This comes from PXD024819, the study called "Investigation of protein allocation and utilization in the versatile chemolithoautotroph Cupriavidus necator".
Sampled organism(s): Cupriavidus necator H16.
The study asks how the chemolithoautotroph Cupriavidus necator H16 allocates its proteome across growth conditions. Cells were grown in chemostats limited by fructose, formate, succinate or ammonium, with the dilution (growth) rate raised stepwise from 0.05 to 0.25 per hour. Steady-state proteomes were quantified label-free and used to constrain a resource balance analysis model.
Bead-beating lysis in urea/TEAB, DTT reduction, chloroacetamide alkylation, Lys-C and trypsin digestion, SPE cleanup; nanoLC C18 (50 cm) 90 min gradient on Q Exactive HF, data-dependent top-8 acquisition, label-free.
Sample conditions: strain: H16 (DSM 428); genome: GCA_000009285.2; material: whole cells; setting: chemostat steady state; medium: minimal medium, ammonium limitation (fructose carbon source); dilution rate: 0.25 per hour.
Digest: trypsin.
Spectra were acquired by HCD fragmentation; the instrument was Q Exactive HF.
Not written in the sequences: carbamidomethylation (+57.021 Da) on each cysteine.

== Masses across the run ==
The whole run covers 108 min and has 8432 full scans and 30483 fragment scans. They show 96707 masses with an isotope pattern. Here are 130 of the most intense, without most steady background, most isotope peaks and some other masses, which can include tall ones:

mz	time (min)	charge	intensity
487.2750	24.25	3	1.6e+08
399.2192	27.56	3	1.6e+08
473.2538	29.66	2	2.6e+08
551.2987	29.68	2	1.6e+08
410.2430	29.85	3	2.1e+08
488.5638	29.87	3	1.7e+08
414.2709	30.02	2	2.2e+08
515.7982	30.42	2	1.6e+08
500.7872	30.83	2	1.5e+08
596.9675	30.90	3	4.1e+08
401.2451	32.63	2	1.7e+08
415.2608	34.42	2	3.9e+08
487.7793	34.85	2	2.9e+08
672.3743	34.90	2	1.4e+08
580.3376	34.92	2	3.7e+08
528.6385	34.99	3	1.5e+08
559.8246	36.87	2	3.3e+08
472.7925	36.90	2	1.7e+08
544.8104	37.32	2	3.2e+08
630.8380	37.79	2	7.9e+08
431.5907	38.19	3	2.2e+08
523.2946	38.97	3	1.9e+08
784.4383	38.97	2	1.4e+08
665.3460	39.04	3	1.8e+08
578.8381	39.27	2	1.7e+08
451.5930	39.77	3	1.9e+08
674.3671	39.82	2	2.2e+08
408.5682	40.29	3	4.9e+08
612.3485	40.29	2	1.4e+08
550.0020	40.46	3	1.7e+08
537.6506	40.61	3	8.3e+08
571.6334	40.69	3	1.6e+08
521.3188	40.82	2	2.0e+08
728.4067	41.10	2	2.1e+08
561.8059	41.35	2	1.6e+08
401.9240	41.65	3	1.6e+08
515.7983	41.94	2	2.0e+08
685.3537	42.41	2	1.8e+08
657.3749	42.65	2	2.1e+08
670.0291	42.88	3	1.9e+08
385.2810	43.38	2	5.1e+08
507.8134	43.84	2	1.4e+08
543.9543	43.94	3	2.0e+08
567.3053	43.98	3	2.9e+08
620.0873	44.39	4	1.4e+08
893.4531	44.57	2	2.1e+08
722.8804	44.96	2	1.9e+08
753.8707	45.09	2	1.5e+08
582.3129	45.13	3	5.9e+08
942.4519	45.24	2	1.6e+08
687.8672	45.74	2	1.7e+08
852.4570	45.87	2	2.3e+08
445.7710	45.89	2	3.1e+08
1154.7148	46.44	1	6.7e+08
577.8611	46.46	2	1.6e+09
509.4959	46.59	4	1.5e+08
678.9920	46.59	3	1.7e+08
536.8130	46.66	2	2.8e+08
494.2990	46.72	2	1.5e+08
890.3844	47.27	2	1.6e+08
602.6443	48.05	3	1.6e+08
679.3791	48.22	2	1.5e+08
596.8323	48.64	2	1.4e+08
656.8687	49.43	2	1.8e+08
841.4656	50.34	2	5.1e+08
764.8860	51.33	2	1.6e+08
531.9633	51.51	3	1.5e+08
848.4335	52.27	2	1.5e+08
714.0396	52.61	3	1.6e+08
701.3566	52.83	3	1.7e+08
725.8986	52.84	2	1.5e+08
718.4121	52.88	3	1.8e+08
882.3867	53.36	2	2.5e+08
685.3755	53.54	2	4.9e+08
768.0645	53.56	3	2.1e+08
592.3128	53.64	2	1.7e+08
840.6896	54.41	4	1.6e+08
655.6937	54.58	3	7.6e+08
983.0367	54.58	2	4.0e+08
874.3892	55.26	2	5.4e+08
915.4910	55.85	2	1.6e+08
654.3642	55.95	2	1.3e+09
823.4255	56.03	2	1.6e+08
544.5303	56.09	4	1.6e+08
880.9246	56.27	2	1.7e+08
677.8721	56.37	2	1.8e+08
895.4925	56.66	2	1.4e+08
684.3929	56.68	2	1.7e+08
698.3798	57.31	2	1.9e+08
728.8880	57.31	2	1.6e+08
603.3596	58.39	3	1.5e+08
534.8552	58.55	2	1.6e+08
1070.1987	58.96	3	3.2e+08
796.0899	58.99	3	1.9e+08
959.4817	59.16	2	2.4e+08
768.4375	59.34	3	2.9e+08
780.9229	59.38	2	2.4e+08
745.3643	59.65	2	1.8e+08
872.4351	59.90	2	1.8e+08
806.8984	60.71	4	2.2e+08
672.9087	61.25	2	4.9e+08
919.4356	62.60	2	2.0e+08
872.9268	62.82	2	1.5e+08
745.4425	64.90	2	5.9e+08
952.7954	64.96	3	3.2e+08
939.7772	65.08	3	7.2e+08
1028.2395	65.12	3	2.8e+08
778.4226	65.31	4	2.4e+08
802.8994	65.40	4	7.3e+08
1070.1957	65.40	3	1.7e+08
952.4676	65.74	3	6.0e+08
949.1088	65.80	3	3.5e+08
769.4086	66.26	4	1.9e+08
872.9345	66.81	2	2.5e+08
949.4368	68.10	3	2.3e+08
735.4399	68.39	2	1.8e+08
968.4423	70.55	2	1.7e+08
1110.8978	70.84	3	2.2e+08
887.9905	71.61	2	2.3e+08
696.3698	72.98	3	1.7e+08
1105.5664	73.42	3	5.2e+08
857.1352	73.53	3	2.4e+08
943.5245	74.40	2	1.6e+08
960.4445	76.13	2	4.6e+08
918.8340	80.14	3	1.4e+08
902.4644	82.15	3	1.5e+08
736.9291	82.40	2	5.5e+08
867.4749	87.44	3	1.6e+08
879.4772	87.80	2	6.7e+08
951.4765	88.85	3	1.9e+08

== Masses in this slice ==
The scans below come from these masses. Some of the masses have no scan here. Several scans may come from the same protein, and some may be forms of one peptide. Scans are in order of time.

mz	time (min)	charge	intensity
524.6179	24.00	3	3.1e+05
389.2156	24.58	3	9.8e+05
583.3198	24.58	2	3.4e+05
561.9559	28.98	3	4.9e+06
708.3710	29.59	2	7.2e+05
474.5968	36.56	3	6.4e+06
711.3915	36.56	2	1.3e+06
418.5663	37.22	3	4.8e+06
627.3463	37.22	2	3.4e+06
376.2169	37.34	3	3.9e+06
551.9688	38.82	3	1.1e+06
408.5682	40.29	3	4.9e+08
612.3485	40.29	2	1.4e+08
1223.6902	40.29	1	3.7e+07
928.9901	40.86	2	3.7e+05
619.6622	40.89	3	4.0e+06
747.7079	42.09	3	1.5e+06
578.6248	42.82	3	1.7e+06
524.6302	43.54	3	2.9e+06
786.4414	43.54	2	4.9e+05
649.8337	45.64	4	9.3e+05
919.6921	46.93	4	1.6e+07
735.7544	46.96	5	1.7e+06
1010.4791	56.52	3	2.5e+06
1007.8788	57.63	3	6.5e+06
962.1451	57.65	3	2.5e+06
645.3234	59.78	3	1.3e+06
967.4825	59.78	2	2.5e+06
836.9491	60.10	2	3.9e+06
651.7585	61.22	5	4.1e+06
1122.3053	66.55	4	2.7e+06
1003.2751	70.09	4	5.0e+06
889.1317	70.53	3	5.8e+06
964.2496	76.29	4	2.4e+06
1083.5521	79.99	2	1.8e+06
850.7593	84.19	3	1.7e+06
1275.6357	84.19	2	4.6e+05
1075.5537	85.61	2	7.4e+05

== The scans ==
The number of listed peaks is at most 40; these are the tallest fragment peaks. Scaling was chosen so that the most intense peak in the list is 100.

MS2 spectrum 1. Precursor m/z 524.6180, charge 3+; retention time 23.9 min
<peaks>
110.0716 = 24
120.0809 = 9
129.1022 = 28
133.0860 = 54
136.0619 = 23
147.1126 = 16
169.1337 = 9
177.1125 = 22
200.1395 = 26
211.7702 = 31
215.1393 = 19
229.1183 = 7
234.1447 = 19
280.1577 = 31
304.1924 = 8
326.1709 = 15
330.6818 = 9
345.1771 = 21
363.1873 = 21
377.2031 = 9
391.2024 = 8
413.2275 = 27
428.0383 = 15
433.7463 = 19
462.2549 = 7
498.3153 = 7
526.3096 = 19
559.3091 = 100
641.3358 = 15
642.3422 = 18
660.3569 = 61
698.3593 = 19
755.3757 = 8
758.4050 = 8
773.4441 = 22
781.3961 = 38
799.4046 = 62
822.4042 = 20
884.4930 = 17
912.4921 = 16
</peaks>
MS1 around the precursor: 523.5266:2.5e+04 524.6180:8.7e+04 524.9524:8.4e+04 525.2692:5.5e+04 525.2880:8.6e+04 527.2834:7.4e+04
Sequence: RQQIDGTITPVESK
Assignment confidence: very strong, 99%
Close rivals: none
From: Surface antigen domain-containing protein (H16_B1227, Q0K1V7)
Fragment ions: [(129.10, "y1-18"), (147.11, "y1"), (215.14, "internal TI"), (229.12, "internal ID"), (234.14, "y2"), (280.16, "y5^2"), (326.17, "internal PVE"), (330.68, "y6^2"), (345.18, "y3-18"), (363.19, "y3"), (391.20, "b7-18^2"), (413.23, "b3"), (462.25, "y4"), (498.32, "a4"), (526.31, "b4"), (559.31, "y5"), (641.34, "b5"), (642.34, "y6-18"), (660.36, "y6"), (698.36, "b6"), (773.44, "y7"), (781.40, "b7-18"), (799.40, "b7"), (884.49, "a8"), (912.49, "b8")]

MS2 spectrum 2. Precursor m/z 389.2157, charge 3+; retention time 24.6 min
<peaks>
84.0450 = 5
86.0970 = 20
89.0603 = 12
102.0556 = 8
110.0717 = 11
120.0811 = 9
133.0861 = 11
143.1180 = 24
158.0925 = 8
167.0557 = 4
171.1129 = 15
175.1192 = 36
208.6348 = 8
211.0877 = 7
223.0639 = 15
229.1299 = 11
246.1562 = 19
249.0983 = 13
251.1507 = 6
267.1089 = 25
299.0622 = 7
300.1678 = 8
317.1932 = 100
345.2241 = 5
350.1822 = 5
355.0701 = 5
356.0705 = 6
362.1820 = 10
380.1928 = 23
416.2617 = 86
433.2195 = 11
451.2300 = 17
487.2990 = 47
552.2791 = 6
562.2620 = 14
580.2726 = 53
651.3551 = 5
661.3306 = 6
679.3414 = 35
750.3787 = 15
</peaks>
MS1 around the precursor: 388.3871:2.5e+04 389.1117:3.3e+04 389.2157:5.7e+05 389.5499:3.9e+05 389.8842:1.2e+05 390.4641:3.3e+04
Sequence: EHLAEVAVAAR
Assignment confidence: very strong, 99%
Close rivals: none
From: Acetyl-CoA synthetase (H16_B0591, Q0K3N6)
Fragment ions: [(84.05, "imm. E-18"), (86.10, "imm. L/I"), (102.06, "a1"), (110.07, "imm. H"), (143.12, "internal VA-28"), (158.09, "y1-17"), (171.11, "internal VA"), (175.12, "y1"), (208.63, "y4^2"), (229.13, "y2-17"), (246.16, "y2"), (249.10, "b2-18"), (251.15, "internal HL"), (267.11, "b2"), (300.17, "y3-17"), (317.19, "y3"), (362.18, "b3-18"), (380.19, "b3"), (416.26, "y4"), (433.22, "b4-18"), (451.23, "b4"), (487.30, "y5"), (552.28, "a5"), (562.26, "b5-18"), (580.27, "b5"), (661.33, "b6-18"), (679.34, "b6"), (750.38, "b7")]

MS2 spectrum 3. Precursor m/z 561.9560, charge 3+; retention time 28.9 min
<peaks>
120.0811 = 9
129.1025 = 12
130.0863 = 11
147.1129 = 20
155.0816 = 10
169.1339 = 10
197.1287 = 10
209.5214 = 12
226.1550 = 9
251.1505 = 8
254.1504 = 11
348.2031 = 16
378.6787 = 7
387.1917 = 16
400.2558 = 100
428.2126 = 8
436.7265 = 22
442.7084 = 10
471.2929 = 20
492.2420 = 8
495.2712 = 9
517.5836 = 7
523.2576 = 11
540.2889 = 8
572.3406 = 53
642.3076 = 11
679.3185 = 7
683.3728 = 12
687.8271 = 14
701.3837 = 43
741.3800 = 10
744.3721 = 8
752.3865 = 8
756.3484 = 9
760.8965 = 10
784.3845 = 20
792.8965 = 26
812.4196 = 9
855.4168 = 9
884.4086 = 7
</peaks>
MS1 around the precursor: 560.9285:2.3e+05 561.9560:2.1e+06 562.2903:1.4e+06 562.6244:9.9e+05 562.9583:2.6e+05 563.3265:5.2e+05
Sequence: VPLHFM(ox)NQETAPGVK
Assignment confidence: very strong, 99%
Close rivals: none
From: Large ribosomal subunit protein bL25 (rplY, Q0KEP9)
Fragment ions: [(120.08, "imm. F"), (129.10, "y1-18"), (130.09, "y1-17"), (147.11, "y1"), (155.08, "internal PG"), (169.13, "a2"), (197.13, "b2"), (251.15, "internal LH"), (254.15, "internal PGV"), (348.20, "internal PLH"), (400.26, "y4"), (428.21, "b7^2"), (471.29, "y5"), (492.24, "b8^2"), (495.27, "internal PLHF"), (572.34, "y6"), (642.31, "internal PLHFM(ox)"), (679.32, "y12-17^2"), (683.37, "y7-18"), (687.83, "y12^2"), (701.38, "y7"), (741.38, "b6"), (744.37, "y13^2"), (756.35, "internal PLHFM(ox)N"), (760.90, "y14-64^2"), (784.38, "y14-17^2"), (792.90, "y14^2"), (812.42, "y8-17"), (855.42, "b7")]

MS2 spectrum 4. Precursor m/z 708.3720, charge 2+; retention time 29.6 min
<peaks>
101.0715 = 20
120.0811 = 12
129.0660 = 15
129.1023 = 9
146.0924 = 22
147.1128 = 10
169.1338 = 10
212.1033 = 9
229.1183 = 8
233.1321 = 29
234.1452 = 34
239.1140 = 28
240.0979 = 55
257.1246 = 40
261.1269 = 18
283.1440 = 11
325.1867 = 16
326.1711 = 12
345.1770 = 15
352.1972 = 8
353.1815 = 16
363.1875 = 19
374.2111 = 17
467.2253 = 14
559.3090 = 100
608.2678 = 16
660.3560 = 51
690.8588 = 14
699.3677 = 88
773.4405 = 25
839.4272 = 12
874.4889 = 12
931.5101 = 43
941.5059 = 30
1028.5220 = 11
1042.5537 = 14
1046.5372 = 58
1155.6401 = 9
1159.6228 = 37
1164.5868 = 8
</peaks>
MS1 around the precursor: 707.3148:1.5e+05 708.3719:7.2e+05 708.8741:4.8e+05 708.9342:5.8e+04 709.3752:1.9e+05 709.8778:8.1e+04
Relative to scan 1, this peptide measures about 156.10 Da lighter. Recurring here: that scan's y1, y2, y3, y5, y6 and y7. Shifted by that mass: that scan's b3 to 257.12 (b2 here).
Sequence: QQIDGTITPVESK
Assignment confidence: very strong, 99%
Close rivals: none
From: Surface antigen domain-containing protein (H16_B1227, Q0K1V7)
Fragment ions: [(101.07, "a1"), (129.10, "y1-18"), (147.11, "y1"), (229.12, "internal ID"), (234.15, "y2"), (239.11, "b2-18"), (240.10, "b2-17"), (257.12, "b2"), (326.17, "internal PVE"), (345.18, "y3-18"), (352.20, "b3-18"), (353.18, "b3-17"), (363.19, "y3"), (467.23, "b4-18"), (559.31, "y5"), (660.36, "y6"), (699.37, "precursor-18^2"), (773.44, "y7"), (839.43, "b8-18"), (874.49, "y8"), (931.51, "y9"), (1028.52, "y10-18"), (1046.54, "y10"), (1159.62, "y11"), (1164.59, "b11-18")]

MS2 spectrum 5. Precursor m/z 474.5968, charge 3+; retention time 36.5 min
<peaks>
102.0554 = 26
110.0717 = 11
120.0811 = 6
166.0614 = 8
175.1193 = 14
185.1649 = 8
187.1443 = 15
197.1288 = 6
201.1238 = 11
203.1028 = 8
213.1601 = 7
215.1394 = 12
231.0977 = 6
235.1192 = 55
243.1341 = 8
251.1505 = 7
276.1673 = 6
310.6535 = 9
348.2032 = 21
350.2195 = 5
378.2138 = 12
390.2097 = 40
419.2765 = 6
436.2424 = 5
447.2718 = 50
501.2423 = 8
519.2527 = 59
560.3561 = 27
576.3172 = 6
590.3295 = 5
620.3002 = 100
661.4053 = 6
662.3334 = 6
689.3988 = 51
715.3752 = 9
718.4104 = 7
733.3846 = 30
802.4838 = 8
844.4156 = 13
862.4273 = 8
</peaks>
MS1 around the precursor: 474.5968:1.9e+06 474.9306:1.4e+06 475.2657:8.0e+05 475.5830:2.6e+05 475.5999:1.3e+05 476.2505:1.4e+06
Sequence: PHLVIELTENTR
Assignment confidence: very strong, 99%
Close rivals: none
From: 5-carboxymethyl-2-hydroxymuconate isomerase (H16_B1250, Q0K1T4)
Fragment ions: [(102.06, "imm. E"), (110.07, "imm. H"), (175.12, "y1"), (185.16, "internal LV-28"), (187.14, "internal LT-28"), (197.13, "internal LT-18"), (203.10, "internal TE-28"), (213.16, "internal LV"), (215.14, "internal LT"), (231.10, "internal TE"), (235.12, "b2"), (243.13, "internal IE"), (251.15, "internal HL"), (276.17, "y2"), (310.65, "y5^2"), (348.20, "b3"), (350.22, "internal HLV"), (390.21, "y3"), (419.28, "a4"), (447.27, "b4"), (501.24, "y4-18"), (519.25, "y4"), (560.36, "b5"), (620.30, "y5"), (661.41, "a6"), (689.40, "b6"), (715.38, "y6-18"), (733.38, "y6"), (802.48, "b7"), (844.42, "y7-18"), (862.43, "y7")]

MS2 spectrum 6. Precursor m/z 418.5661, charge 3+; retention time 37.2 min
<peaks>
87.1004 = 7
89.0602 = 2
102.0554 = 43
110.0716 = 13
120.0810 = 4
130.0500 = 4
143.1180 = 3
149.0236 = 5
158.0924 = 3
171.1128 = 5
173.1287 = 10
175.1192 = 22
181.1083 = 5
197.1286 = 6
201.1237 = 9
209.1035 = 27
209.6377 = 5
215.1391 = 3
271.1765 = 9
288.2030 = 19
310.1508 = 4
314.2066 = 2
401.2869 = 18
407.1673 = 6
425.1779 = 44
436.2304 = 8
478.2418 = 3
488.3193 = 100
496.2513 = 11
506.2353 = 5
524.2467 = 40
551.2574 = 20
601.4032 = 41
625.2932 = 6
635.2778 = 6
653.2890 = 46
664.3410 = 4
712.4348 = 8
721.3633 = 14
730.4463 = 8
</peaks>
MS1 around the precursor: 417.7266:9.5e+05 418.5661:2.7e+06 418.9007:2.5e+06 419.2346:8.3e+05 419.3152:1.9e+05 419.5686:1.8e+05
Sequence: HATDVEISLLR
Assignment confidence: very strong, 99%
Close rivals: none
From: Transcriptional regulator (H16_B1722, Q0K0G7)
Fragment ions: [(102.06, "imm. E"), (110.07, "imm. H"), (158.09, "y1-17"), (173.13, "internal IS-28"), (175.12, "y1"), (181.11, "a2"), (201.12, "internal IS"), (209.10, "b2"), (271.18, "y2-17"), (288.20, "y2"), (310.15, "b3"), (314.21, "internal ISL"), (401.29, "y3"), (407.17, "b4-18"), (425.18, "b4"), (488.32, "y4"), (496.25, "a5"), (506.24, "b5-18"), (524.25, "b5"), (601.40, "y5"), (625.29, "a6"), (635.28, "b6-18"), (653.29, "b6"), (712.43, "y6-18"), (730.45, "y6")]

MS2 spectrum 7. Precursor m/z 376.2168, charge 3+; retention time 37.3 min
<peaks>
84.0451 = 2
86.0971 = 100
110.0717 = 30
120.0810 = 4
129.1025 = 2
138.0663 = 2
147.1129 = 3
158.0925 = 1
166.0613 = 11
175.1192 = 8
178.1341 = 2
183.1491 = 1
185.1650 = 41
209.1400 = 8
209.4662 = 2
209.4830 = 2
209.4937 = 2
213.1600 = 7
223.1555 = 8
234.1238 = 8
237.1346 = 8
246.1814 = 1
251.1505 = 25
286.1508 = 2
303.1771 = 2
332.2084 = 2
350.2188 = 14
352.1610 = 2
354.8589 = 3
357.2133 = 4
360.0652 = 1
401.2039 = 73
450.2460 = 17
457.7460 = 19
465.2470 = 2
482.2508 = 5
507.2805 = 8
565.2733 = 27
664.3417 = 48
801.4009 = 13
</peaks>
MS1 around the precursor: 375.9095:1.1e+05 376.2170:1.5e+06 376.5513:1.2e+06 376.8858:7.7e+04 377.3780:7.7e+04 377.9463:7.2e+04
Sequence: LVLHVDFQR
Assignment confidence: very strong, 99%
Close rivals: none
From: Large ribosomal subunit protein bL25 (rplY, Q0KEP9)
Fragment ions: [(84.05, "imm. Q-17"), (86.10, "imm. L/I"), (110.07, "imm. H"), (120.08, "imm. F"), (158.09, "y1-17"), (175.12, "y1"), (185.17, "a2"), (209.14, "internal HV-28"), (213.16, "b2"), (223.16, "internal LH-28"), (237.13, "internal HV"), (251.15, "internal LH"), (286.15, "y2-17"), (303.18, "y2"), (350.22, "internal VLH"), (352.16, "internal HVD"), (401.20, "y6^2"), (450.25, "y3"), (457.75, "y7^2"), (465.25, "internal LHVD"), (507.28, "y8^2"), (565.27, "y4"), (664.34, "y5"), (801.40, "y6")]

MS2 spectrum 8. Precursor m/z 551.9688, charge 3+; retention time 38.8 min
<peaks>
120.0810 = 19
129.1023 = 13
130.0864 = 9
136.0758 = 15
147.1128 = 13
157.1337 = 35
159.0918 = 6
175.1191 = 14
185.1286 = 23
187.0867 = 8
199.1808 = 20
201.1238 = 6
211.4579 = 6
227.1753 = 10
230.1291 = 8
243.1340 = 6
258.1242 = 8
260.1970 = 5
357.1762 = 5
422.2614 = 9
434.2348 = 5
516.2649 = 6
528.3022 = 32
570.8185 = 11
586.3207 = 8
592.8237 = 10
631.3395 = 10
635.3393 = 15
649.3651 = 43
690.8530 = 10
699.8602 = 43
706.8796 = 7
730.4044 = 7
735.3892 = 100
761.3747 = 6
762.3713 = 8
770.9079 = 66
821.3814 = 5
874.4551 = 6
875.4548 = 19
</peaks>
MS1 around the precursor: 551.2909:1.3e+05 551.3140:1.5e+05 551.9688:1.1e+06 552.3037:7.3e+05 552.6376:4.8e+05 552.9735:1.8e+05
Sequence: LAGDLEPDRLNALTR
Assignment confidence: very strong, 99%
Close rivals: none
From: Alcohol dehydrogenase (H16_A3330, Q0K6H2)
Fragment ions: [(157.13, "a2"), (175.12, "y1"), (185.13, "b2"), (243.13, "internal LE"), (357.18, "b4"), (422.26, "y7^2"), (528.30, "y9^2"), (592.82, "y10^2"), (649.37, "y11^2"), (706.88, "y12^2"), (735.39, "y13^2"), (770.91, "y14^2")]

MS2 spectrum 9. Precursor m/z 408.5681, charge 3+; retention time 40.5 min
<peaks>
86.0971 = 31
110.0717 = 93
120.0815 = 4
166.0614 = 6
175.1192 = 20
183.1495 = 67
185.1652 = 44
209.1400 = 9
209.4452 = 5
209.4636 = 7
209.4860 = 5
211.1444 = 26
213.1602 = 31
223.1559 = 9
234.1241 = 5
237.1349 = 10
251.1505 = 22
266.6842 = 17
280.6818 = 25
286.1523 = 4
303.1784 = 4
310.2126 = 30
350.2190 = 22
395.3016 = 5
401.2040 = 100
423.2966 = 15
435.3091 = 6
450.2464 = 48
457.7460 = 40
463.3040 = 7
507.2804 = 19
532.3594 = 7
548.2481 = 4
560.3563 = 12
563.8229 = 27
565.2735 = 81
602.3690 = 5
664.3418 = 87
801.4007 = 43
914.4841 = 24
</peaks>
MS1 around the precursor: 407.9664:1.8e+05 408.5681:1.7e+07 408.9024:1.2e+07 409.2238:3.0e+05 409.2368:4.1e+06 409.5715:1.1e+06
Compared with scan 7, this peptide measures about 97.05 Da heavier. Recurring here: that scan's y2, y3, y4, y5, y6, y6^2, y7^2 and y8^2. Shifted by that mass: scan 7's b2 to 310.21 (b3 here).
Sequence: PLVLHVDFQR
Assignment confidence: very strong, 99%
Close rivals: none
From: Large ribosomal subunit protein bL25 (rplY, Q0KEP9)
Fragment ions: [(86.10, "imm. L/I"), (110.07, "imm. H"), (120.08, "imm. F"), (175.12, "y1"), (183.15, "a2"), (185.17, "internal LV-28"), (209.14, "internal HV-28"), (211.14, "b2"), (213.16, "internal LV"), (223.16, "internal LH-28"), (237.13, "internal HV"), (251.15, "internal LH"), (280.68, "b5^2"), (286.15, "y2-17"), (303.18, "y2"), (310.21, "b3"), (350.22, "internal VLH"), (395.30, "a4"), (401.20, "y6^2"), (423.30, "b4"), (450.25, "y3"), (457.75, "y7^2"), (463.30, "internal LVLH"), (507.28, "y8^2"), (532.36, "a5"), (548.25, "y4-17"), (560.36, "b5"), (563.82, "y9^2"), (565.27, "y4"), (664.34, "y5"), (801.40, "y6"), (914.48, "y7")]

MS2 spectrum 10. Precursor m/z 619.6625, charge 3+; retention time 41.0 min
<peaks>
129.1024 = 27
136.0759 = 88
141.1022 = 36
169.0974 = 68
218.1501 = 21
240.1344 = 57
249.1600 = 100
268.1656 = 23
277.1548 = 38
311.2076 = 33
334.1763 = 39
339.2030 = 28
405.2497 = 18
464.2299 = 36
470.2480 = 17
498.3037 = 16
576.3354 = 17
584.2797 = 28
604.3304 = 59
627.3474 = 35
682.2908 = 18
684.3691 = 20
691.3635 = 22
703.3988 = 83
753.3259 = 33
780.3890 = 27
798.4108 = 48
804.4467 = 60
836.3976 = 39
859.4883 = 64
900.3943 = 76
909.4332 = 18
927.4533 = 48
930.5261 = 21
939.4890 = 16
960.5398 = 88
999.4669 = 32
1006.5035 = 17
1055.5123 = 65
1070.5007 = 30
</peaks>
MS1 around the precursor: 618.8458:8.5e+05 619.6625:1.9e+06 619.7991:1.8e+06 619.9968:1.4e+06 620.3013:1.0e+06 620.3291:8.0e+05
Sequence: RLDLEGNEAGVVSLADAK
Assignment confidence: very strong, 99%
Close rivals: none
From: Activator of osmoprotectant transporter (H16_B0976, Q0K2K7)
Fragment ions: [(129.10, "y1-18"), (218.15, "y2"), (334.18, "b6-17^2"), (464.23, "b8^2"), (498.30, "b4"), (604.33, "y6"), (627.35, "b5"), (684.37, "b6"), (703.40, "y7"), (798.41, "b7"), (859.49, "y9"), (927.45, "b8"), (930.53, "y10"), (1055.51, "b10")]
Likely also present: LYGVIDTQLSK, charge 2, m/z 618.85; its peaks: b2 277.15, y5 576.34, y6 691.36, y7 804.45, y9 960.54

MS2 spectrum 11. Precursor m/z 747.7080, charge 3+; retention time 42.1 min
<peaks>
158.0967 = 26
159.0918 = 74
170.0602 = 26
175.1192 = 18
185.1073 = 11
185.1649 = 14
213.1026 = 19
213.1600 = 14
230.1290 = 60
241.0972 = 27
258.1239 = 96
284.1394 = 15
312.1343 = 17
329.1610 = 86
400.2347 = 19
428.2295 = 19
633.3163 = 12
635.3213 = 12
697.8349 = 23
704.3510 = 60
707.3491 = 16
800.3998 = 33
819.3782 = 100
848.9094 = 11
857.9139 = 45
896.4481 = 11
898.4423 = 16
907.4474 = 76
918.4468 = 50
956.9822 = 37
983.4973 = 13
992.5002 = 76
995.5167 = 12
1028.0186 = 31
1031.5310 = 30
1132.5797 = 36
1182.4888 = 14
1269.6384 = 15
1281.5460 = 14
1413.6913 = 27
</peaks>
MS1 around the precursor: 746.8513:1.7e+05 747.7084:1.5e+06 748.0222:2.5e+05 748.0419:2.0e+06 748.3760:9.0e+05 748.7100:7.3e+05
Sequence: WAAVVDSVGSHTLVN(deam)ACAQVR
Assignment confidence: very strong, 99%
Close rivals: none
From: Alcohol dehydrogenase (H16_A3330, Q0K6H2)
Fragment ions: [(159.09, "imm. W"), (175.12, "y1"), (185.16, "internal LV-28"), (213.16, "internal LV"), (230.13, "a2"), (258.12, "b2"), (329.16, "b3"), (400.23, "a4"), (428.23, "b4"), (633.32, "y5"), (635.32, "y11^2"), (704.35, "y6"), (707.35, "y13^2"), (800.40, "y15^2"), (819.38, "y7"), (848.91, "y16-18^2"), (857.91, "y16^2"), (898.44, "y17-18^2"), (907.45, "y17^2"), (918.45, "y8"), (956.98, "y18^2"), (983.50, "y19-18^2"), (992.50, "y19^2"), (1028.02, "y20^2"), (1031.53, "y9"), (1132.58, "y10"), (1269.64, "y11"), (1413.69, "y13")]

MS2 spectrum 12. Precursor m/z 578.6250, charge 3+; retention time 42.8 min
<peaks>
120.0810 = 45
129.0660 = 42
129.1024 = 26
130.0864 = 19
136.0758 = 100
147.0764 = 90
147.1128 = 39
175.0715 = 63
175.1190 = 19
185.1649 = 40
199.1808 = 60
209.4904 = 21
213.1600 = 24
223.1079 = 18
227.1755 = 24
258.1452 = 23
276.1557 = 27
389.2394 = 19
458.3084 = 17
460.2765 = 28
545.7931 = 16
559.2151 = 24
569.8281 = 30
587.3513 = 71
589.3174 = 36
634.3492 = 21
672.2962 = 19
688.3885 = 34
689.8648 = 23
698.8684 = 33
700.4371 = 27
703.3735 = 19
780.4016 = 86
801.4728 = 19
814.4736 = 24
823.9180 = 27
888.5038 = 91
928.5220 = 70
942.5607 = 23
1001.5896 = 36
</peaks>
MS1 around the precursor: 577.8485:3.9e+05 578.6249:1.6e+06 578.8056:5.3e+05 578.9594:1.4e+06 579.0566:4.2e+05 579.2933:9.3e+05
Sequence: SSYEEHISLVEALEK
Assignment confidence: very strong, 99%
Close rivals: none
From: Transcriptional regulator (H16_B1722, Q0K0G7)
Fragment ions: [(129.10, "y1-18"), (130.09, "y1-17"), (136.08, "imm. Y"), (147.08, "a2"), (147.11, "y1"), (175.07, "b2"), (185.16, "internal LV-28"), (213.16, "internal LV"), (258.15, "y2-18"), (276.16, "y2"), (389.24, "y3"), (460.28, "y4"), (559.22, "internal YEEH"), (569.83, "y10^2"), (589.32, "y5"), (634.35, "y11^2"), (688.39, "y6"), (689.86, "y12-18^2"), (698.87, "y12^2"), (780.40, "y13^2"), (801.47, "y7"), (823.92, "y14^2"), (888.50, "y8"), (1001.59, "y9")]

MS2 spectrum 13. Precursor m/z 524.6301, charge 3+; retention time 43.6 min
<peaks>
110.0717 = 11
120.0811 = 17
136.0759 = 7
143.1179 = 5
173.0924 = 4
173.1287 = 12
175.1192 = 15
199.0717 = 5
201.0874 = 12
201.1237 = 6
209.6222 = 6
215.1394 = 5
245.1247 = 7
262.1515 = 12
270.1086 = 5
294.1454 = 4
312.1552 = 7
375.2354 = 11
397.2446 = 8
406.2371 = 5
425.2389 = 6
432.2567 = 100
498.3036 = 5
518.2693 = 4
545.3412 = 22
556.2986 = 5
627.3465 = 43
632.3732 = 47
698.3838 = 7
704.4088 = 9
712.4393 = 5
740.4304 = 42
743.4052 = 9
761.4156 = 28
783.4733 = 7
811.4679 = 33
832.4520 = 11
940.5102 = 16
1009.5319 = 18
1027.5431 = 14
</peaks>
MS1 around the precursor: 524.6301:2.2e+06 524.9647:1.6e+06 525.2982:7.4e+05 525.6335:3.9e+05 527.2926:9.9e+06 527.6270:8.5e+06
Sequence: LREVELAESLGLSR
Assignment confidence: very strong, 99%
Close rivals: none
From: Transcriptional regulator (H16_B1722, Q0K0G7)
Fragment ions: [(173.09, "internal AE-28"), (173.13, "internal SL-28"), (175.12, "y1"), (201.09, "internal AE"), (201.12, "internal SL"), (245.12, "y2-17"), (262.15, "y2"), (375.24, "y3"), (406.24, "b7^2"), (432.26, "y4"), (498.30, "b4"), (545.34, "y5"), (627.35, "b5"), (632.37, "y6"), (712.44, "a6"), (740.43, "b6"), (743.41, "y7-18"), (761.42, "y7"), (783.47, "a7"), (811.47, "b7"), (832.45, "y8"), (940.51, "b8"), (1009.53, "b9-18"), (1027.54, "b9")]

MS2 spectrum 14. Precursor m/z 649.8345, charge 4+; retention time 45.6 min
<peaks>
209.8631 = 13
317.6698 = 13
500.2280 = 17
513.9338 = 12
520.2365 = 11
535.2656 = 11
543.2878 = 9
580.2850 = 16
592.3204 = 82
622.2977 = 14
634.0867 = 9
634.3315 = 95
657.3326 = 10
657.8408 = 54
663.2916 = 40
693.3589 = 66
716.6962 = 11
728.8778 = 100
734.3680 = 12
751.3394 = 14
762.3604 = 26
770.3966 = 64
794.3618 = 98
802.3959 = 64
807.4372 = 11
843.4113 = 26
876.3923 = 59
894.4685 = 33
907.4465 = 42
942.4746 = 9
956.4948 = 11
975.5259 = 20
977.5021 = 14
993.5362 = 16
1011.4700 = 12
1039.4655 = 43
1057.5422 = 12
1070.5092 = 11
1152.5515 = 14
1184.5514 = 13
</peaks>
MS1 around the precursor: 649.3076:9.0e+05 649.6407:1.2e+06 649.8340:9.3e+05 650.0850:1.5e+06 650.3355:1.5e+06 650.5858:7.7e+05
Sequence: GITLHGIDSVM(ox)AAMPLREQAWQR
Assignment confidence: strong, 90%
Close rivals: none
From: Alcohol dehydrogenase (H16_A3330, Q0K6H2)
Fragment ions: [(535.27, "y13^3"), (592.32, "y9^2"), (657.84, "y10^2"), (693.36, "y11^2"), (728.88, "y12^2"), (770.40, "y13-64^2"), (802.40, "y13^2"), (807.44, "b8"), (843.41, "y14-17^2"), (894.47, "b9"), (975.53, "b10-18"), (993.54, "b10")]
Likely also present: RMPDYVNYICPQFSR, charge 3, m/z 649.31; its peaks: b4 500.23, y5 634.33, b5 663.29, b6 762.36, y6 794.36, y7 907.45, b8 1039.47, y8 1070.51, b9 1152.55, y9 1184.55

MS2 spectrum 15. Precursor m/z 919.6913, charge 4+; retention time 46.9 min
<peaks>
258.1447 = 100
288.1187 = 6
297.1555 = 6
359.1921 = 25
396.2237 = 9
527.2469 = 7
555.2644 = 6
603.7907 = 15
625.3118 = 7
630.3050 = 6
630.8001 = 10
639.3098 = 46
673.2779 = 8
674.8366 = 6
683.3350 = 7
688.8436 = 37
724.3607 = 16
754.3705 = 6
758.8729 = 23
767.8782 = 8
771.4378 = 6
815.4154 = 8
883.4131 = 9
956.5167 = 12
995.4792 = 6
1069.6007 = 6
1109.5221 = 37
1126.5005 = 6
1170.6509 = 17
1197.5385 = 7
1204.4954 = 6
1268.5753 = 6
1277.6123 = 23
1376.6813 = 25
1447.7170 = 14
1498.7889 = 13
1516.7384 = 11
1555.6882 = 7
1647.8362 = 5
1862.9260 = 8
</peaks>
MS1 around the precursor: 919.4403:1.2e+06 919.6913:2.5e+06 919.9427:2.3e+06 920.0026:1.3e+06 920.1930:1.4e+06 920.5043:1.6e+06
Sequence: GVTVITHGDDNPAVASISQPAGAVSEAAEGGEAAGETPAA via the M+1 peak
Assignment confidence: strong, 90%
Close rivals: none
From: Large ribosomal subunit protein bL25 (rplY, Q0KEP9)
Fragment ions: [(258.14, "b3"), (288.12, "internal SEA"), (297.16, "internal QPA"), (359.19, "y4"), (396.22, "internal PAGAV"), (527.25, "y6-18"), (555.26, "b11^2"), (603.79, "b12^2"), (630.31, "b13-18^2"), (630.80, "b13-17^2"), (639.31, "b13^2"), (688.84, "b14^2"), (724.36, "b15^2"), (758.87, "b16-18^2"), (767.88, "b16^2"), (815.42, "b17-18^2"), (995.48, "b10"), (1109.52, "b11"), (1277.61, "b13"), (1376.68, "b14"), (1447.72, "b15"), (1516.74, "b16-18"), (1647.84, "b17"), (1862.93, "b19")]

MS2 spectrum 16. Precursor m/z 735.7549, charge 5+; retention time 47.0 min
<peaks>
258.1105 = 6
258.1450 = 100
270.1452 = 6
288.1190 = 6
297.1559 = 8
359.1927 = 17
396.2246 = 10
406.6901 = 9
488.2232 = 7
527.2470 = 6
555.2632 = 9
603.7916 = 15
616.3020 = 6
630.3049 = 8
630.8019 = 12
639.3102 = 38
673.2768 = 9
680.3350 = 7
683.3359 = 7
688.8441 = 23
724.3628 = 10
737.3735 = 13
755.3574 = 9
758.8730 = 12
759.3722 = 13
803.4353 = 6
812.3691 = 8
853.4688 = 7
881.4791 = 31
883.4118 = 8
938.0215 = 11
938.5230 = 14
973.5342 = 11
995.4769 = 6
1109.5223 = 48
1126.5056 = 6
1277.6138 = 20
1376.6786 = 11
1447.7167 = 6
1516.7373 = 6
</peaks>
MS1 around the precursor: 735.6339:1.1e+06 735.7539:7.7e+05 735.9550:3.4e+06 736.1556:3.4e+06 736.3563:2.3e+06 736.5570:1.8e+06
Sequence: GVTVITHGDDNPAVASISQPAGAVSEAAEGGEAAGETPAA
Assignment confidence: weak, 60%
Close rivals: none
From: Large ribosomal subunit protein bL25 (rplY, Q0KEP9), if the peptide is right
Fragment ions: [(258.11, "internal AEG"), (258.15, "b3"), (270.15, "internal TPA"), (288.12, "internal SEA"), (297.16, "internal QPA"), (359.19, "y4"), (396.22, "internal PAGAV"), (527.25, "y6-18"), (555.26, "b11^2"), (603.79, "b12^2"), (630.30, "b13-18^2"), (630.80, "b13-17^2"), (639.31, "b13^2"), (680.34, "b14-17^2"), (688.84, "b14^2"), (724.36, "b15^2"), (758.87, "b16-18^2"), (759.37, "b16-17^2"), (995.48, "b10"), (1109.52, "b11"), (1277.61, "b13"), (1376.68, "b14"), (1447.72, "b15"), (1516.74, "b16-18")]

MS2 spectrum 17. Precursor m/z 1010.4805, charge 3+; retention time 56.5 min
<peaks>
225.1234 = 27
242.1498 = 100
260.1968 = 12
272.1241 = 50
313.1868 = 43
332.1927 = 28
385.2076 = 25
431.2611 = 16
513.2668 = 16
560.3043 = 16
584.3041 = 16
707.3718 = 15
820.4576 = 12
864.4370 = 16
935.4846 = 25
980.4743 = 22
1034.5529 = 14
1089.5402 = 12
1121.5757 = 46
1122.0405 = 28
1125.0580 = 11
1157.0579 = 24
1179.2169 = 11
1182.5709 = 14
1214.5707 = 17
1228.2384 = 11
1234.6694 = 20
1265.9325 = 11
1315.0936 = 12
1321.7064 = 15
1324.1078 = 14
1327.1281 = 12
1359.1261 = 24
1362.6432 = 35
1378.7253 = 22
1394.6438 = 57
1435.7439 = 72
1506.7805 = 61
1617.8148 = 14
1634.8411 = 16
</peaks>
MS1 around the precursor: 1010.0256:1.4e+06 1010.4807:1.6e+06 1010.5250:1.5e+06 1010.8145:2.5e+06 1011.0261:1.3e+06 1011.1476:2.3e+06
Sequence: no reliable match
Part of the spectrum fits: AAELQAGGSLSVDLFEVGQK, charge 2, m/z 1010.02; its peaks: b3 272.12, y3 332.19, b4 385.21, y4 431.26, b5 513.27, y5 560.30, b6 584.30, y6 707.37, y7 820.46, y8 935.48, y9 1034.55, y11 1234.67, y12 1321.71, y13 1378.73, y14 1435.74, y15 1506.78, y16 1634.84

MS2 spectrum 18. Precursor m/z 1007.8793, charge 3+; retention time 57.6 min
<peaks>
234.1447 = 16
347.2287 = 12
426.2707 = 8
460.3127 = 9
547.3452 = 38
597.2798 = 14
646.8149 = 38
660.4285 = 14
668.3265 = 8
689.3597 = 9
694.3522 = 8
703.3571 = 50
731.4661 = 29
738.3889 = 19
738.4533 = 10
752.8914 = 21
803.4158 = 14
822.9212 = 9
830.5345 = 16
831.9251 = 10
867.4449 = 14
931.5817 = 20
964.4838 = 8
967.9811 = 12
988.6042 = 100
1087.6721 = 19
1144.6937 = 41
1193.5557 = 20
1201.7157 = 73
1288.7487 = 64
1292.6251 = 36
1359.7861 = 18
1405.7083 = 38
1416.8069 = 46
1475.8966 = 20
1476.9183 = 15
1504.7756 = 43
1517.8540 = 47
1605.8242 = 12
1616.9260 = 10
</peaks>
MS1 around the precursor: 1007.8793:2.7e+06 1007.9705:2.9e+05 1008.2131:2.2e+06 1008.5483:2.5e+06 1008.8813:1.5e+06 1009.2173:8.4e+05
Sequence: GGVDGPVRPGDGEVLVTGASGGVGTVAISLLSK
Assignment confidence: very strong, 99%
Close rivals: none
From: Alcohol dehydrogenase (H16_A3330, Q0K6H2)
Fragment ions: [(234.14, "y2"), (347.23, "y3"), (460.31, "y4"), (547.35, "y5"), (597.28, "b13^2"), (646.81, "b14^2"), (660.43, "y6"), (694.35, "b15-18^2"), (703.36, "b15^2"), (731.47, "y7"), (738.39, "b8"), (752.89, "b16^2"), (803.42, "b17^2"), (822.92, "b18-18^2"), (830.53, "y8"), (831.93, "b18^2"), (867.44, "b19^2"), (931.58, "y9"), (967.98, "b22^2"), (988.60, "y10"), (1087.67, "y11"), (1144.69, "y12"), (1193.56, "b13"), (1201.72, "y13"), (1288.75, "y14"), (1292.63, "b14"), (1359.79, "y15"), (1405.71, "b15"), (1416.81, "y16"), (1504.78, "b16"), (1517.85, "y17"), (1605.82, "b17"), (1616.93, "y18")]

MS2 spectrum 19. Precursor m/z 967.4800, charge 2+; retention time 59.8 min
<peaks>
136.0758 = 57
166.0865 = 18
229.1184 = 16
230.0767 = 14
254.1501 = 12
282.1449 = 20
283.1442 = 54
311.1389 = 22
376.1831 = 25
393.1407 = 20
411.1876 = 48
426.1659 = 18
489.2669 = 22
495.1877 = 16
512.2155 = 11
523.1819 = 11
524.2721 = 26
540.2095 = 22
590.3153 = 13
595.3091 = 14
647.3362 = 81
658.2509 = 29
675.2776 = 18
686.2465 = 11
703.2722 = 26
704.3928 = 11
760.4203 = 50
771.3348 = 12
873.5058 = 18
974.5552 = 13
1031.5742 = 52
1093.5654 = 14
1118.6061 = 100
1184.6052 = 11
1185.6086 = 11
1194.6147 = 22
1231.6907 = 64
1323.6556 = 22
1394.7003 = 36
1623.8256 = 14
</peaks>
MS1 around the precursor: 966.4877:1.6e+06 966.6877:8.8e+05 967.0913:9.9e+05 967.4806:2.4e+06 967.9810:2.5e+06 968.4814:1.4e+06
Sequence: YFDNYLSGTIIGTLNDK
Assignment confidence: very strong, 99%
Close rivals: none
From: Surface antigen domain-containing protein (H16_B1227, Q0K1V7)
Fragment ions: [(136.08, "imm. Y"), (230.08, "internal DN"), (283.14, "a2"), (311.14, "b2"), (376.18, "y3"), (393.14, "internal DNY"), (426.17, "b3"), (489.27, "y4"), (512.22, "a4"), (523.18, "b4-17"), (540.21, "b4"), (590.32, "y5"), (647.34, "y6"), (675.28, "a5"), (686.25, "b5-17"), (703.27, "b5"), (760.42, "y7"), (873.51, "y8"), (974.56, "y9"), (1031.57, "y10"), (1118.61, "y11"), (1231.69, "y12"), (1623.83, "y15")]

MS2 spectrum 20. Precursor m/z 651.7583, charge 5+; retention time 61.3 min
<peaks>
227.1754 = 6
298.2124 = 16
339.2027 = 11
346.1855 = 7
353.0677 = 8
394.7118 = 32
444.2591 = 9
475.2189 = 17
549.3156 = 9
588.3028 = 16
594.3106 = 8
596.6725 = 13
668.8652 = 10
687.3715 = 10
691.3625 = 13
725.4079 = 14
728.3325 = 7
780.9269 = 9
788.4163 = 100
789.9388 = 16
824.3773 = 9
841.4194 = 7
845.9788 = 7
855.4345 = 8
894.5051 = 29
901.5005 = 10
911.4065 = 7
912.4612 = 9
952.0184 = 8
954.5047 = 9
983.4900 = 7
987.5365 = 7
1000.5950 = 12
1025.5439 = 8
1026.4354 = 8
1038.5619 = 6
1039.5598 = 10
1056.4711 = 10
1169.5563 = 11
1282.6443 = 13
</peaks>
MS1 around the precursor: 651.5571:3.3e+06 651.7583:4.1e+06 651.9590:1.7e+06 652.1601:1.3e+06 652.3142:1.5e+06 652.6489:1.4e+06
Sequence: ALLLDSFHAAVAAADPLQIVAQHLPPPHAGGR via the M+1 peak
Assignment confidence: strong, 90%
Close rivals: none
From: Dehydrogenase related to lactate dehydrogenases (ldhA, Q0KEE3)
Fragment ions: [(227.18, "internal LL"), (298.21, "b3"), (339.20, "internal PLQ"), (346.19, "y7^2"), (394.71, "y8^2"), (594.31, "y6"), (596.67, "y17^3"), (668.87, "y13^2"), (691.36, "y7"), (725.41, "y14^2"), (780.93, "y15-17^2"), (788.42, "y8"), (845.98, "y16^2"), (894.51, "y17^2"), (901.50, "y9"), (952.02, "y18^2"), (987.54, "y19^2"), (1038.56, "y10"), (1039.56, "b10")]

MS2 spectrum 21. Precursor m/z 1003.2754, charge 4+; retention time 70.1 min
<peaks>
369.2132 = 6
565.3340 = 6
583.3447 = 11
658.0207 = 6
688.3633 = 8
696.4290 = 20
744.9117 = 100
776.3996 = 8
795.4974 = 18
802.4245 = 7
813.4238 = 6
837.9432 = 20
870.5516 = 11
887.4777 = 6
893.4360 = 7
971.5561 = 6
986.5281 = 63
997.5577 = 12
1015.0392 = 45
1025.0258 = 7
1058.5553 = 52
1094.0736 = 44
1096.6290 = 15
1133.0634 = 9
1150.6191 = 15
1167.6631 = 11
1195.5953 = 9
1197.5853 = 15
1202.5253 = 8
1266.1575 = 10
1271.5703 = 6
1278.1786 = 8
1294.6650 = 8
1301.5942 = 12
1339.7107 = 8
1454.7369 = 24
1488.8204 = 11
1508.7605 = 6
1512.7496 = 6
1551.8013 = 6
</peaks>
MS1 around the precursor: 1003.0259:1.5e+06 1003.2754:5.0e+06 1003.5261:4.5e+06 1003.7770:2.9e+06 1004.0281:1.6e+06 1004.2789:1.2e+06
Sequence: APVTTLIVSDVAGDDPSAIASGPTVADPSTFADALEILRR via the M+1 peak
Assignment confidence: very strong, 99%
Close rivals: none
From: Dehydrogenase related to lactate dehydrogenases (ldhA, Q0KEE3)
Fragment ions: [(369.21, "b4"), (565.33, "b6-18"), (583.34, "b6"), (658.02, "y18^3"), (696.43, "b7"), (744.91, "y13^2"), (795.50, "b8"), (802.42, "y14^2"), (837.94, "y15^2"), (870.55, "y7"), (887.48, "y16^2"), (986.53, "y18^2"), (997.56, "b10"), (1015.04, "y19^2"), (1058.56, "y20^2"), (1094.07, "y21^2"), (1096.63, "b11"), (1150.62, "y22^2"), (1167.66, "b12"), (1278.18, "y25^2"), (1339.71, "b14"), (1454.74, "b15"), (1488.82, "y13"), (1551.80, "b16")]

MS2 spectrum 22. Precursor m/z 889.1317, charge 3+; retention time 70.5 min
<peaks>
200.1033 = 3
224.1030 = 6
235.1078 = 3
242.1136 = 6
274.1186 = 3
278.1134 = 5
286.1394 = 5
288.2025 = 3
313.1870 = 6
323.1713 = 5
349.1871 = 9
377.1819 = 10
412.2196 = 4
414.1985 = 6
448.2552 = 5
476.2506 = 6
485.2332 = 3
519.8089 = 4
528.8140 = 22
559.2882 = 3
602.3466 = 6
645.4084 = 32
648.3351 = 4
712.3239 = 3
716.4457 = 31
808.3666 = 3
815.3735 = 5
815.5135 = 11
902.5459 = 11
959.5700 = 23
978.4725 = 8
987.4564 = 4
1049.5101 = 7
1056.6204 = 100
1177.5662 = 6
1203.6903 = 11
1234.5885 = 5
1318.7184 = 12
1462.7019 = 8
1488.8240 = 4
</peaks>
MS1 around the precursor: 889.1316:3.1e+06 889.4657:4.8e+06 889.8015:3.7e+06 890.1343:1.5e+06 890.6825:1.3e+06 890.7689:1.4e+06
Sequence: YGGVVTACGLAQGLDFPGSVAPFILR
Assignment confidence: very strong, 99%
Close rivals: none
From: Alcohol dehydrogenase (H16_A3330, Q0K6H2)
Fragment ions: [(200.10, "internal AQ"), (224.10, "internal PGS-18"), (242.11, "internal PGS"), (278.11, "b3"), (286.14, "internal GLD"), (288.20, "y2"), (313.19, "internal LAQ"), (349.19, "a4"), (377.18, "b4"), (412.22, "internal PGSVA"), (414.20, "internal QGLD"), (448.26, "a5"), (476.25, "b5"), (519.81, "y10-18^2"), (528.81, "y10^2"), (559.29, "b6-18"), (602.35, "y11^2"), (645.41, "y5"), (648.34, "b7"), (716.45, "y6"), (808.37, "b8"), (815.51, "y7"), (902.55, "y8"), (959.57, "y9"), (978.47, "b10"), (1049.51, "b11"), (1056.62, "y10"), (1177.57, "b12"), (1203.69, "y11"), (1234.59, "b13"), (1318.72, "y12"), (1462.70, "b15"), (1488.82, "y14")]

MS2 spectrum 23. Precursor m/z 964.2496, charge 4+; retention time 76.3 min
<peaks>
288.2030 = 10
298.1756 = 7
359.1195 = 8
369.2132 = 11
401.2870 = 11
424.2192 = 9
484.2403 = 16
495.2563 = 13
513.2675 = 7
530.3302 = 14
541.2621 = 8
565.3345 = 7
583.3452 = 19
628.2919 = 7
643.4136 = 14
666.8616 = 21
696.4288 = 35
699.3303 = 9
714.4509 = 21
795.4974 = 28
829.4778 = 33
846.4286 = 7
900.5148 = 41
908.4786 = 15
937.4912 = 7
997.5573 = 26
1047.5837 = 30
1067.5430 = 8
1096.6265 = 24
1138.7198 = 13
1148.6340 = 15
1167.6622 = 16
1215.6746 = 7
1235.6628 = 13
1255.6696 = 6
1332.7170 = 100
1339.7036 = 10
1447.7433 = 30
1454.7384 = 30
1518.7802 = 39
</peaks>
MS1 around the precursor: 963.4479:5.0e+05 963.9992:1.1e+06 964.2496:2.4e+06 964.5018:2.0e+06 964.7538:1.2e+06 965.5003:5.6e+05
Sequence: APVTTLIVSDVAGDDPSAIASGPTVADPSTFADALEILR via the M+1 peak
Assignment confidence: very strong, 99%
Close rivals: none
From: Dehydrogenase related to lactate dehydrogenases (ldhA, Q0KEE3)
Fragment ions: [(288.20, "y2"), (298.18, "internal PVT"), (359.12, "internal AGDD"), (369.21, "b4"), (401.29, "y3"), (484.24, "internal PTVAD"), (530.33, "y4"), (565.33, "b6-18"), (583.35, "b6"), (643.41, "y5"), (666.86, "y12^2"), (696.43, "b7"), (714.45, "y6"), (795.50, "b8"), (829.48, "y7"), (900.51, "y8"), (908.48, "y17^2"), (997.56, "b10"), (1047.58, "y9"), (1096.63, "b11"), (1148.63, "y10"), (1167.66, "b12"), (1235.66, "y11"), (1332.72, "y12"), (1339.70, "b14"), (1447.74, "y13"), (1454.74, "b15"), (1518.78, "y14")]

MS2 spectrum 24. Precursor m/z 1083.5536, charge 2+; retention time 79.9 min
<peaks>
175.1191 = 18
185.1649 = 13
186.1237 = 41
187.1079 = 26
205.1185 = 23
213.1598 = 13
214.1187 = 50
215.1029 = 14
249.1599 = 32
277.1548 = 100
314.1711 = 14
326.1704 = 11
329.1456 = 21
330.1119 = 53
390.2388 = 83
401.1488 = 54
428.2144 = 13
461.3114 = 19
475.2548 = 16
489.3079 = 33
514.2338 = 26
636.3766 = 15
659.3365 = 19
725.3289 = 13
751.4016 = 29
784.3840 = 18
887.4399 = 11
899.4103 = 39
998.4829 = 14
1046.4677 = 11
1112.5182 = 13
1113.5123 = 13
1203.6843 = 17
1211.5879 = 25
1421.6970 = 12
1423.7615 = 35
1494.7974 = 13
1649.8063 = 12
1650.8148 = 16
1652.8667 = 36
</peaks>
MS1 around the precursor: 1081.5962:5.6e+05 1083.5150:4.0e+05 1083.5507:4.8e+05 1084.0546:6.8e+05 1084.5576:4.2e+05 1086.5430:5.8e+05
Sequence: (pyro)-QAM(ox)AIGTAGYTAMLSVLALER
Assignment confidence: strong, 90%
Close rivals: none
From: Alcohol dehydrogenase (H16_A3330, Q0K6H2)
Fragment ions: [(175.12, "y1"), (314.17, "internal ALE"), (330.11, "b3"), (401.15, "b4"), (514.23, "b5"), (725.33, "b8-18"), (1046.47, "b11-18"), (1203.68, "y11"), (1423.76, "y13"), (1494.80, "y14"), (1652.87, "y16")]

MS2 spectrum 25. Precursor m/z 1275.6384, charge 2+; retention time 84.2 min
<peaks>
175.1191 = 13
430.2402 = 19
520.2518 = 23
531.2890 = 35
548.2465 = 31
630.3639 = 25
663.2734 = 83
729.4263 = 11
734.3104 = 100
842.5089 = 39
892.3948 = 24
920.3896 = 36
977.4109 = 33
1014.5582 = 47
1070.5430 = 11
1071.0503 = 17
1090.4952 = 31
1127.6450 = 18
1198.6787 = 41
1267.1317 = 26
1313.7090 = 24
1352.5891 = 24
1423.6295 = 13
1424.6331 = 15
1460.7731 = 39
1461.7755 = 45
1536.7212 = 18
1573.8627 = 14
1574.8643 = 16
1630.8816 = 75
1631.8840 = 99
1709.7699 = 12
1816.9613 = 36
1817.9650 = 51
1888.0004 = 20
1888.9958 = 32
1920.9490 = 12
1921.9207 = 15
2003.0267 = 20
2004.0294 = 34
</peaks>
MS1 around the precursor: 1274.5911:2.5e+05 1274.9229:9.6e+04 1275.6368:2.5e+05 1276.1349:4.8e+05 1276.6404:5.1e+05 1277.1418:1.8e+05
Sequence: (pyro)-QLDAHDAWGLFDAIGDLVVTGPTR
Assignment confidence: very strong, 99%
Close rivals: none
From: Dehydrogenase related to lactate dehydrogenases (ldhA, Q0KEE3)
Fragment ions: [(175.12, "y1"), (430.24, "y4"), (520.25, "a5"), (531.29, "y5"), (548.25, "b5"), (630.36, "y6"), (663.27, "b6"), (729.43, "y7"), (734.31, "b7"), (842.51, "y8"), (892.39, "a8"), (920.39, "b8"), (977.41, "b9"), (1014.56, "y10"), (1070.54, "y20^2"), (1071.05, "y20^2 iso1"), (1090.50, "b10"), (1127.65, "y11"), (1198.68, "y12"), (1267.13, "precursor-17^2"), (1313.71, "y13"), (1352.59, "b12"), (1423.63, "b13"), (1424.63, "b13 iso1"), (1460.77, "y14"), (1461.78, "y14 iso1"), (1536.72, "b14"), (1573.86, "y15"), (1574.86, "y15 iso1"), (1630.88, "y16"), (1631.88, "y16 iso1"), (1816.96, "y17"), (1817.97, "y17 iso1"), (1888.00, "y18"), (1889.00, "y18 iso1"), (2003.03, "y19"), (2004.03, "y19 iso1")]

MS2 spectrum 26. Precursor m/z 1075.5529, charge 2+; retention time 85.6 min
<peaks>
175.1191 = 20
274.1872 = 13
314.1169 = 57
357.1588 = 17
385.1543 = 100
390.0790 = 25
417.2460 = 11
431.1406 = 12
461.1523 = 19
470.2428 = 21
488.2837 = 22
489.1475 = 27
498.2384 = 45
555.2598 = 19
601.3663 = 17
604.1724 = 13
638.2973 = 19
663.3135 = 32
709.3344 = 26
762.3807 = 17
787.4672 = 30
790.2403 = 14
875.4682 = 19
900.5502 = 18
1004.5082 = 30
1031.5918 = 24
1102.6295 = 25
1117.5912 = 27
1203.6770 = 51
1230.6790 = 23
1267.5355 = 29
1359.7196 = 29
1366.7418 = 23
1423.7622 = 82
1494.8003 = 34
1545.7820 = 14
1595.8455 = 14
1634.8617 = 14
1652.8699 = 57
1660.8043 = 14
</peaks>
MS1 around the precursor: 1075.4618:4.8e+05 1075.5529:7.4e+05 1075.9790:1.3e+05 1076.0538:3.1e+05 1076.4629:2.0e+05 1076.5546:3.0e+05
Against scan 24, the neutral mass is about 16.00 Da lighter. Recurring here: scan 24's y1, y11, y13, y14 and y16. Moved by the same mass: that scan's b3 to 314.12, b4 to 385.15, b5 to 498.24.
Sequence: (pyro)-QAMAIGTAGYTAMLSVLALER
Assignment confidence: very strong, 99%
Close rivals: none
From: Alcohol dehydrogenase (H16_A3330, Q0K6H2)
Fragment ions: [(175.12, "y1"), (314.12, "b3"), (357.16, "a4"), (385.15, "b4"), (417.25, "y3"), (470.24, "a5"), (488.28, "y4"), (498.24, "b5"), (555.26, "b6"), (601.37, "y5"), (638.30, "b7-18"), (709.33, "b8-18"), (787.47, "y7"), (900.55, "y8"), (1031.59, "y9"), (1102.63, "y10"), (1203.68, "y11"), (1366.74, "y12"), (1423.76, "y13"), (1494.80, "y14"), (1595.85, "y15"), (1634.86, "y16-18"), (1652.87, "y16")]

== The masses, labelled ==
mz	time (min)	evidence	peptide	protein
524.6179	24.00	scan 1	RQQIDGTITPVESK	Surface antigen domain-containing protein (Q0K1V7)
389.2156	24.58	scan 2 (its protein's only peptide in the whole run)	EHLAEVAVAAR	Acetyl-CoA synthetase (Q0K3N6) (rests on one peptide)
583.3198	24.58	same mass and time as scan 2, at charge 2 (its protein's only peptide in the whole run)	EHLAEVAVAAR	Acetyl-CoA synthetase (Q0K3N6) (rests on one peptide)
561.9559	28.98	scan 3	VPLHFM(ox)NQETAPGVK	rplY
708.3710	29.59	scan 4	QQIDGTITPVESK	Surface antigen domain-containing protein (Q0K1V7)
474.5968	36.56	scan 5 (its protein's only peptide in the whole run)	PHLVIELTENTR	5-carboxymethyl-2-hydroxymuconate isomerase (Q0K1T4) (rests on one peptide)
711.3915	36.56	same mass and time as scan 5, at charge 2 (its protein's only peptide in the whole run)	PHLVIELTENTR	5-carboxymethyl-2-hydroxymuconate isomerase (Q0K1T4) (rests on one peptide)
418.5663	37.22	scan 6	HATDVEISLLR	Transcriptional regulator (Q0K0G7)
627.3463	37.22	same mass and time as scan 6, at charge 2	HATDVEISLLR	Transcriptional regulator (Q0K0G7)
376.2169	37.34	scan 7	LVLHVDFQR	rplY
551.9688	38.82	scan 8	LAGDLEPDRLNALTR	Alcohol dehydrogenase (Q0K6H2)
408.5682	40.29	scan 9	PLVLHVDFQR	rplY
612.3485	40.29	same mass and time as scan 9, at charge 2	PLVLHVDFQR	rplY
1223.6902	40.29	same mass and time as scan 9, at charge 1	PLVLHVDFQR	rplY
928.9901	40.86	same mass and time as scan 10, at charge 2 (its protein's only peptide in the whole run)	RLDLEGNEAGVVSLADAK	Activator of osmoprotectant transporter (Q0K2K7) (rests on one peptide)
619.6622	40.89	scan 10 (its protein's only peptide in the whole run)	RLDLEGNEAGVVSLADAK	Activator of osmoprotectant transporter (Q0K2K7) (rests on one peptide)
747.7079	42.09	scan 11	WAAVVDSVGSHTLVN(deam)ACAQVR	Alcohol dehydrogenase (Q0K6H2)
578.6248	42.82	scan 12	SSYEEHISLVEALEK	Transcriptional regulator (Q0K0G7)
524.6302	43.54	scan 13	LREVELAESLGLSR	Transcriptional regulator (Q0K0G7)
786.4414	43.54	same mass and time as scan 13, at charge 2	LREVELAESLGLSR	Transcriptional regulator (Q0K0G7)
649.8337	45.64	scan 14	GITLHGIDSVM(ox)AAMPLREQAWQR	Alcohol dehydrogenase (Q0K6H2)
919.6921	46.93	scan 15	GVTVITHGDDNPAVASISQPAGAVSEAAEGGEAAGETPAA via the M+1 peak	rplY
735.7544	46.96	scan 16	GVTVITHGDDNPAVASISQPAGAVSEAAEGGEAAGETPAA (uncertain)	rplY, if the peptide is right
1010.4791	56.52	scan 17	unlabelled	-
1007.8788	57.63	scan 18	GGVDGPVRPGDGEVLVTGASGGVGTVAISLLSK	Alcohol dehydrogenase (Q0K6H2)
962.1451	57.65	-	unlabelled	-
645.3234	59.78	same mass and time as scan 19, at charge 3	YFDNYLSGTIIGTLNDK	Surface antigen domain-containing protein (Q0K1V7)
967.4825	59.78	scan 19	YFDNYLSGTIIGTLNDK	Surface antigen domain-containing protein (Q0K1V7)
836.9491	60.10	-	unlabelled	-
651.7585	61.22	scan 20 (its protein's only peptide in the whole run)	ALLLDSFHAAVAAADPLQIVAQHLPPPHAGGR via the M+1 peak	ldhA (rests on one peptide)
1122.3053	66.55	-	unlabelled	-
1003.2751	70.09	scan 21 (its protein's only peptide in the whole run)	APVTTLIVSDVAGDDPSAIASGPTVADPSTFADALEILRR via the M+1 peak	ldhA (rests on one peptide)
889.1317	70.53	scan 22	YGGVVTACGLAQGLDFPGSVAPFILR	Alcohol dehydrogenase (Q0K6H2)
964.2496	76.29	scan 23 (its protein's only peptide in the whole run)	APVTTLIVSDVAGDDPSAIASGPTVADPSTFADALEILR via the M+1 peak	ldhA (rests on one peptide)
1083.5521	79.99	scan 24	(pyro)-QAM(ox)AIGTAGYTAMLSVLALER	Alcohol dehydrogenase (Q0K6H2)
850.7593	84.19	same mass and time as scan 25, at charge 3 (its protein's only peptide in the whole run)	(pyro)-QLDAHDAWGLFDAIGDLVVTGPTR	ldhA (rests on one peptide)
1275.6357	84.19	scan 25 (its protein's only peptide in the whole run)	(pyro)-QLDAHDAWGLFDAIGDLVVTGPTR	ldhA (rests on one peptide)
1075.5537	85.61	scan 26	(pyro)-QAMAIGTAGYTAMLSVLALER	Alcohol dehydrogenase (Q0K6H2)

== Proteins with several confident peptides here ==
- Scans 1, 4 and 19: 3 peptides of Surface antigen domain-containing protein (H16_B1227, Q0K1V7). These scans cover residues 40-56 and 88-101 of its 143 residues.
- Scans 3, 7, 9 and 15: 4 peptides of Large ribosomal subunit protein bL25 (rplY, Q0KEP9). These scans cover residues 83-92, 103-117 and 166-205 of its 205 residues. Scan 16 may belong here too.
- Scans 6, 12 and 13: 3 peptides of Transcriptional regulator (H16_B1722, Q0K0G7). These scans cover residues 43-56, 111-121 and 184-198 of its 230 residues.
- Scans 8, 11, 14, 18, 22, 24 and 26: 6 peptides of Alcohol dehydrogenase (H16_A3330, Q0K6H2). These scans cover residues 123-176 and 220-304 of its 334 residues.
- Scans 20, 21, 23 and 25: 4 peptides of Dehydrogenase related to lactate dehydrogenases (ldhA, Q0KEE3). These scans cover residues 11-42, 182-221 and 400-423 of its 435 residues.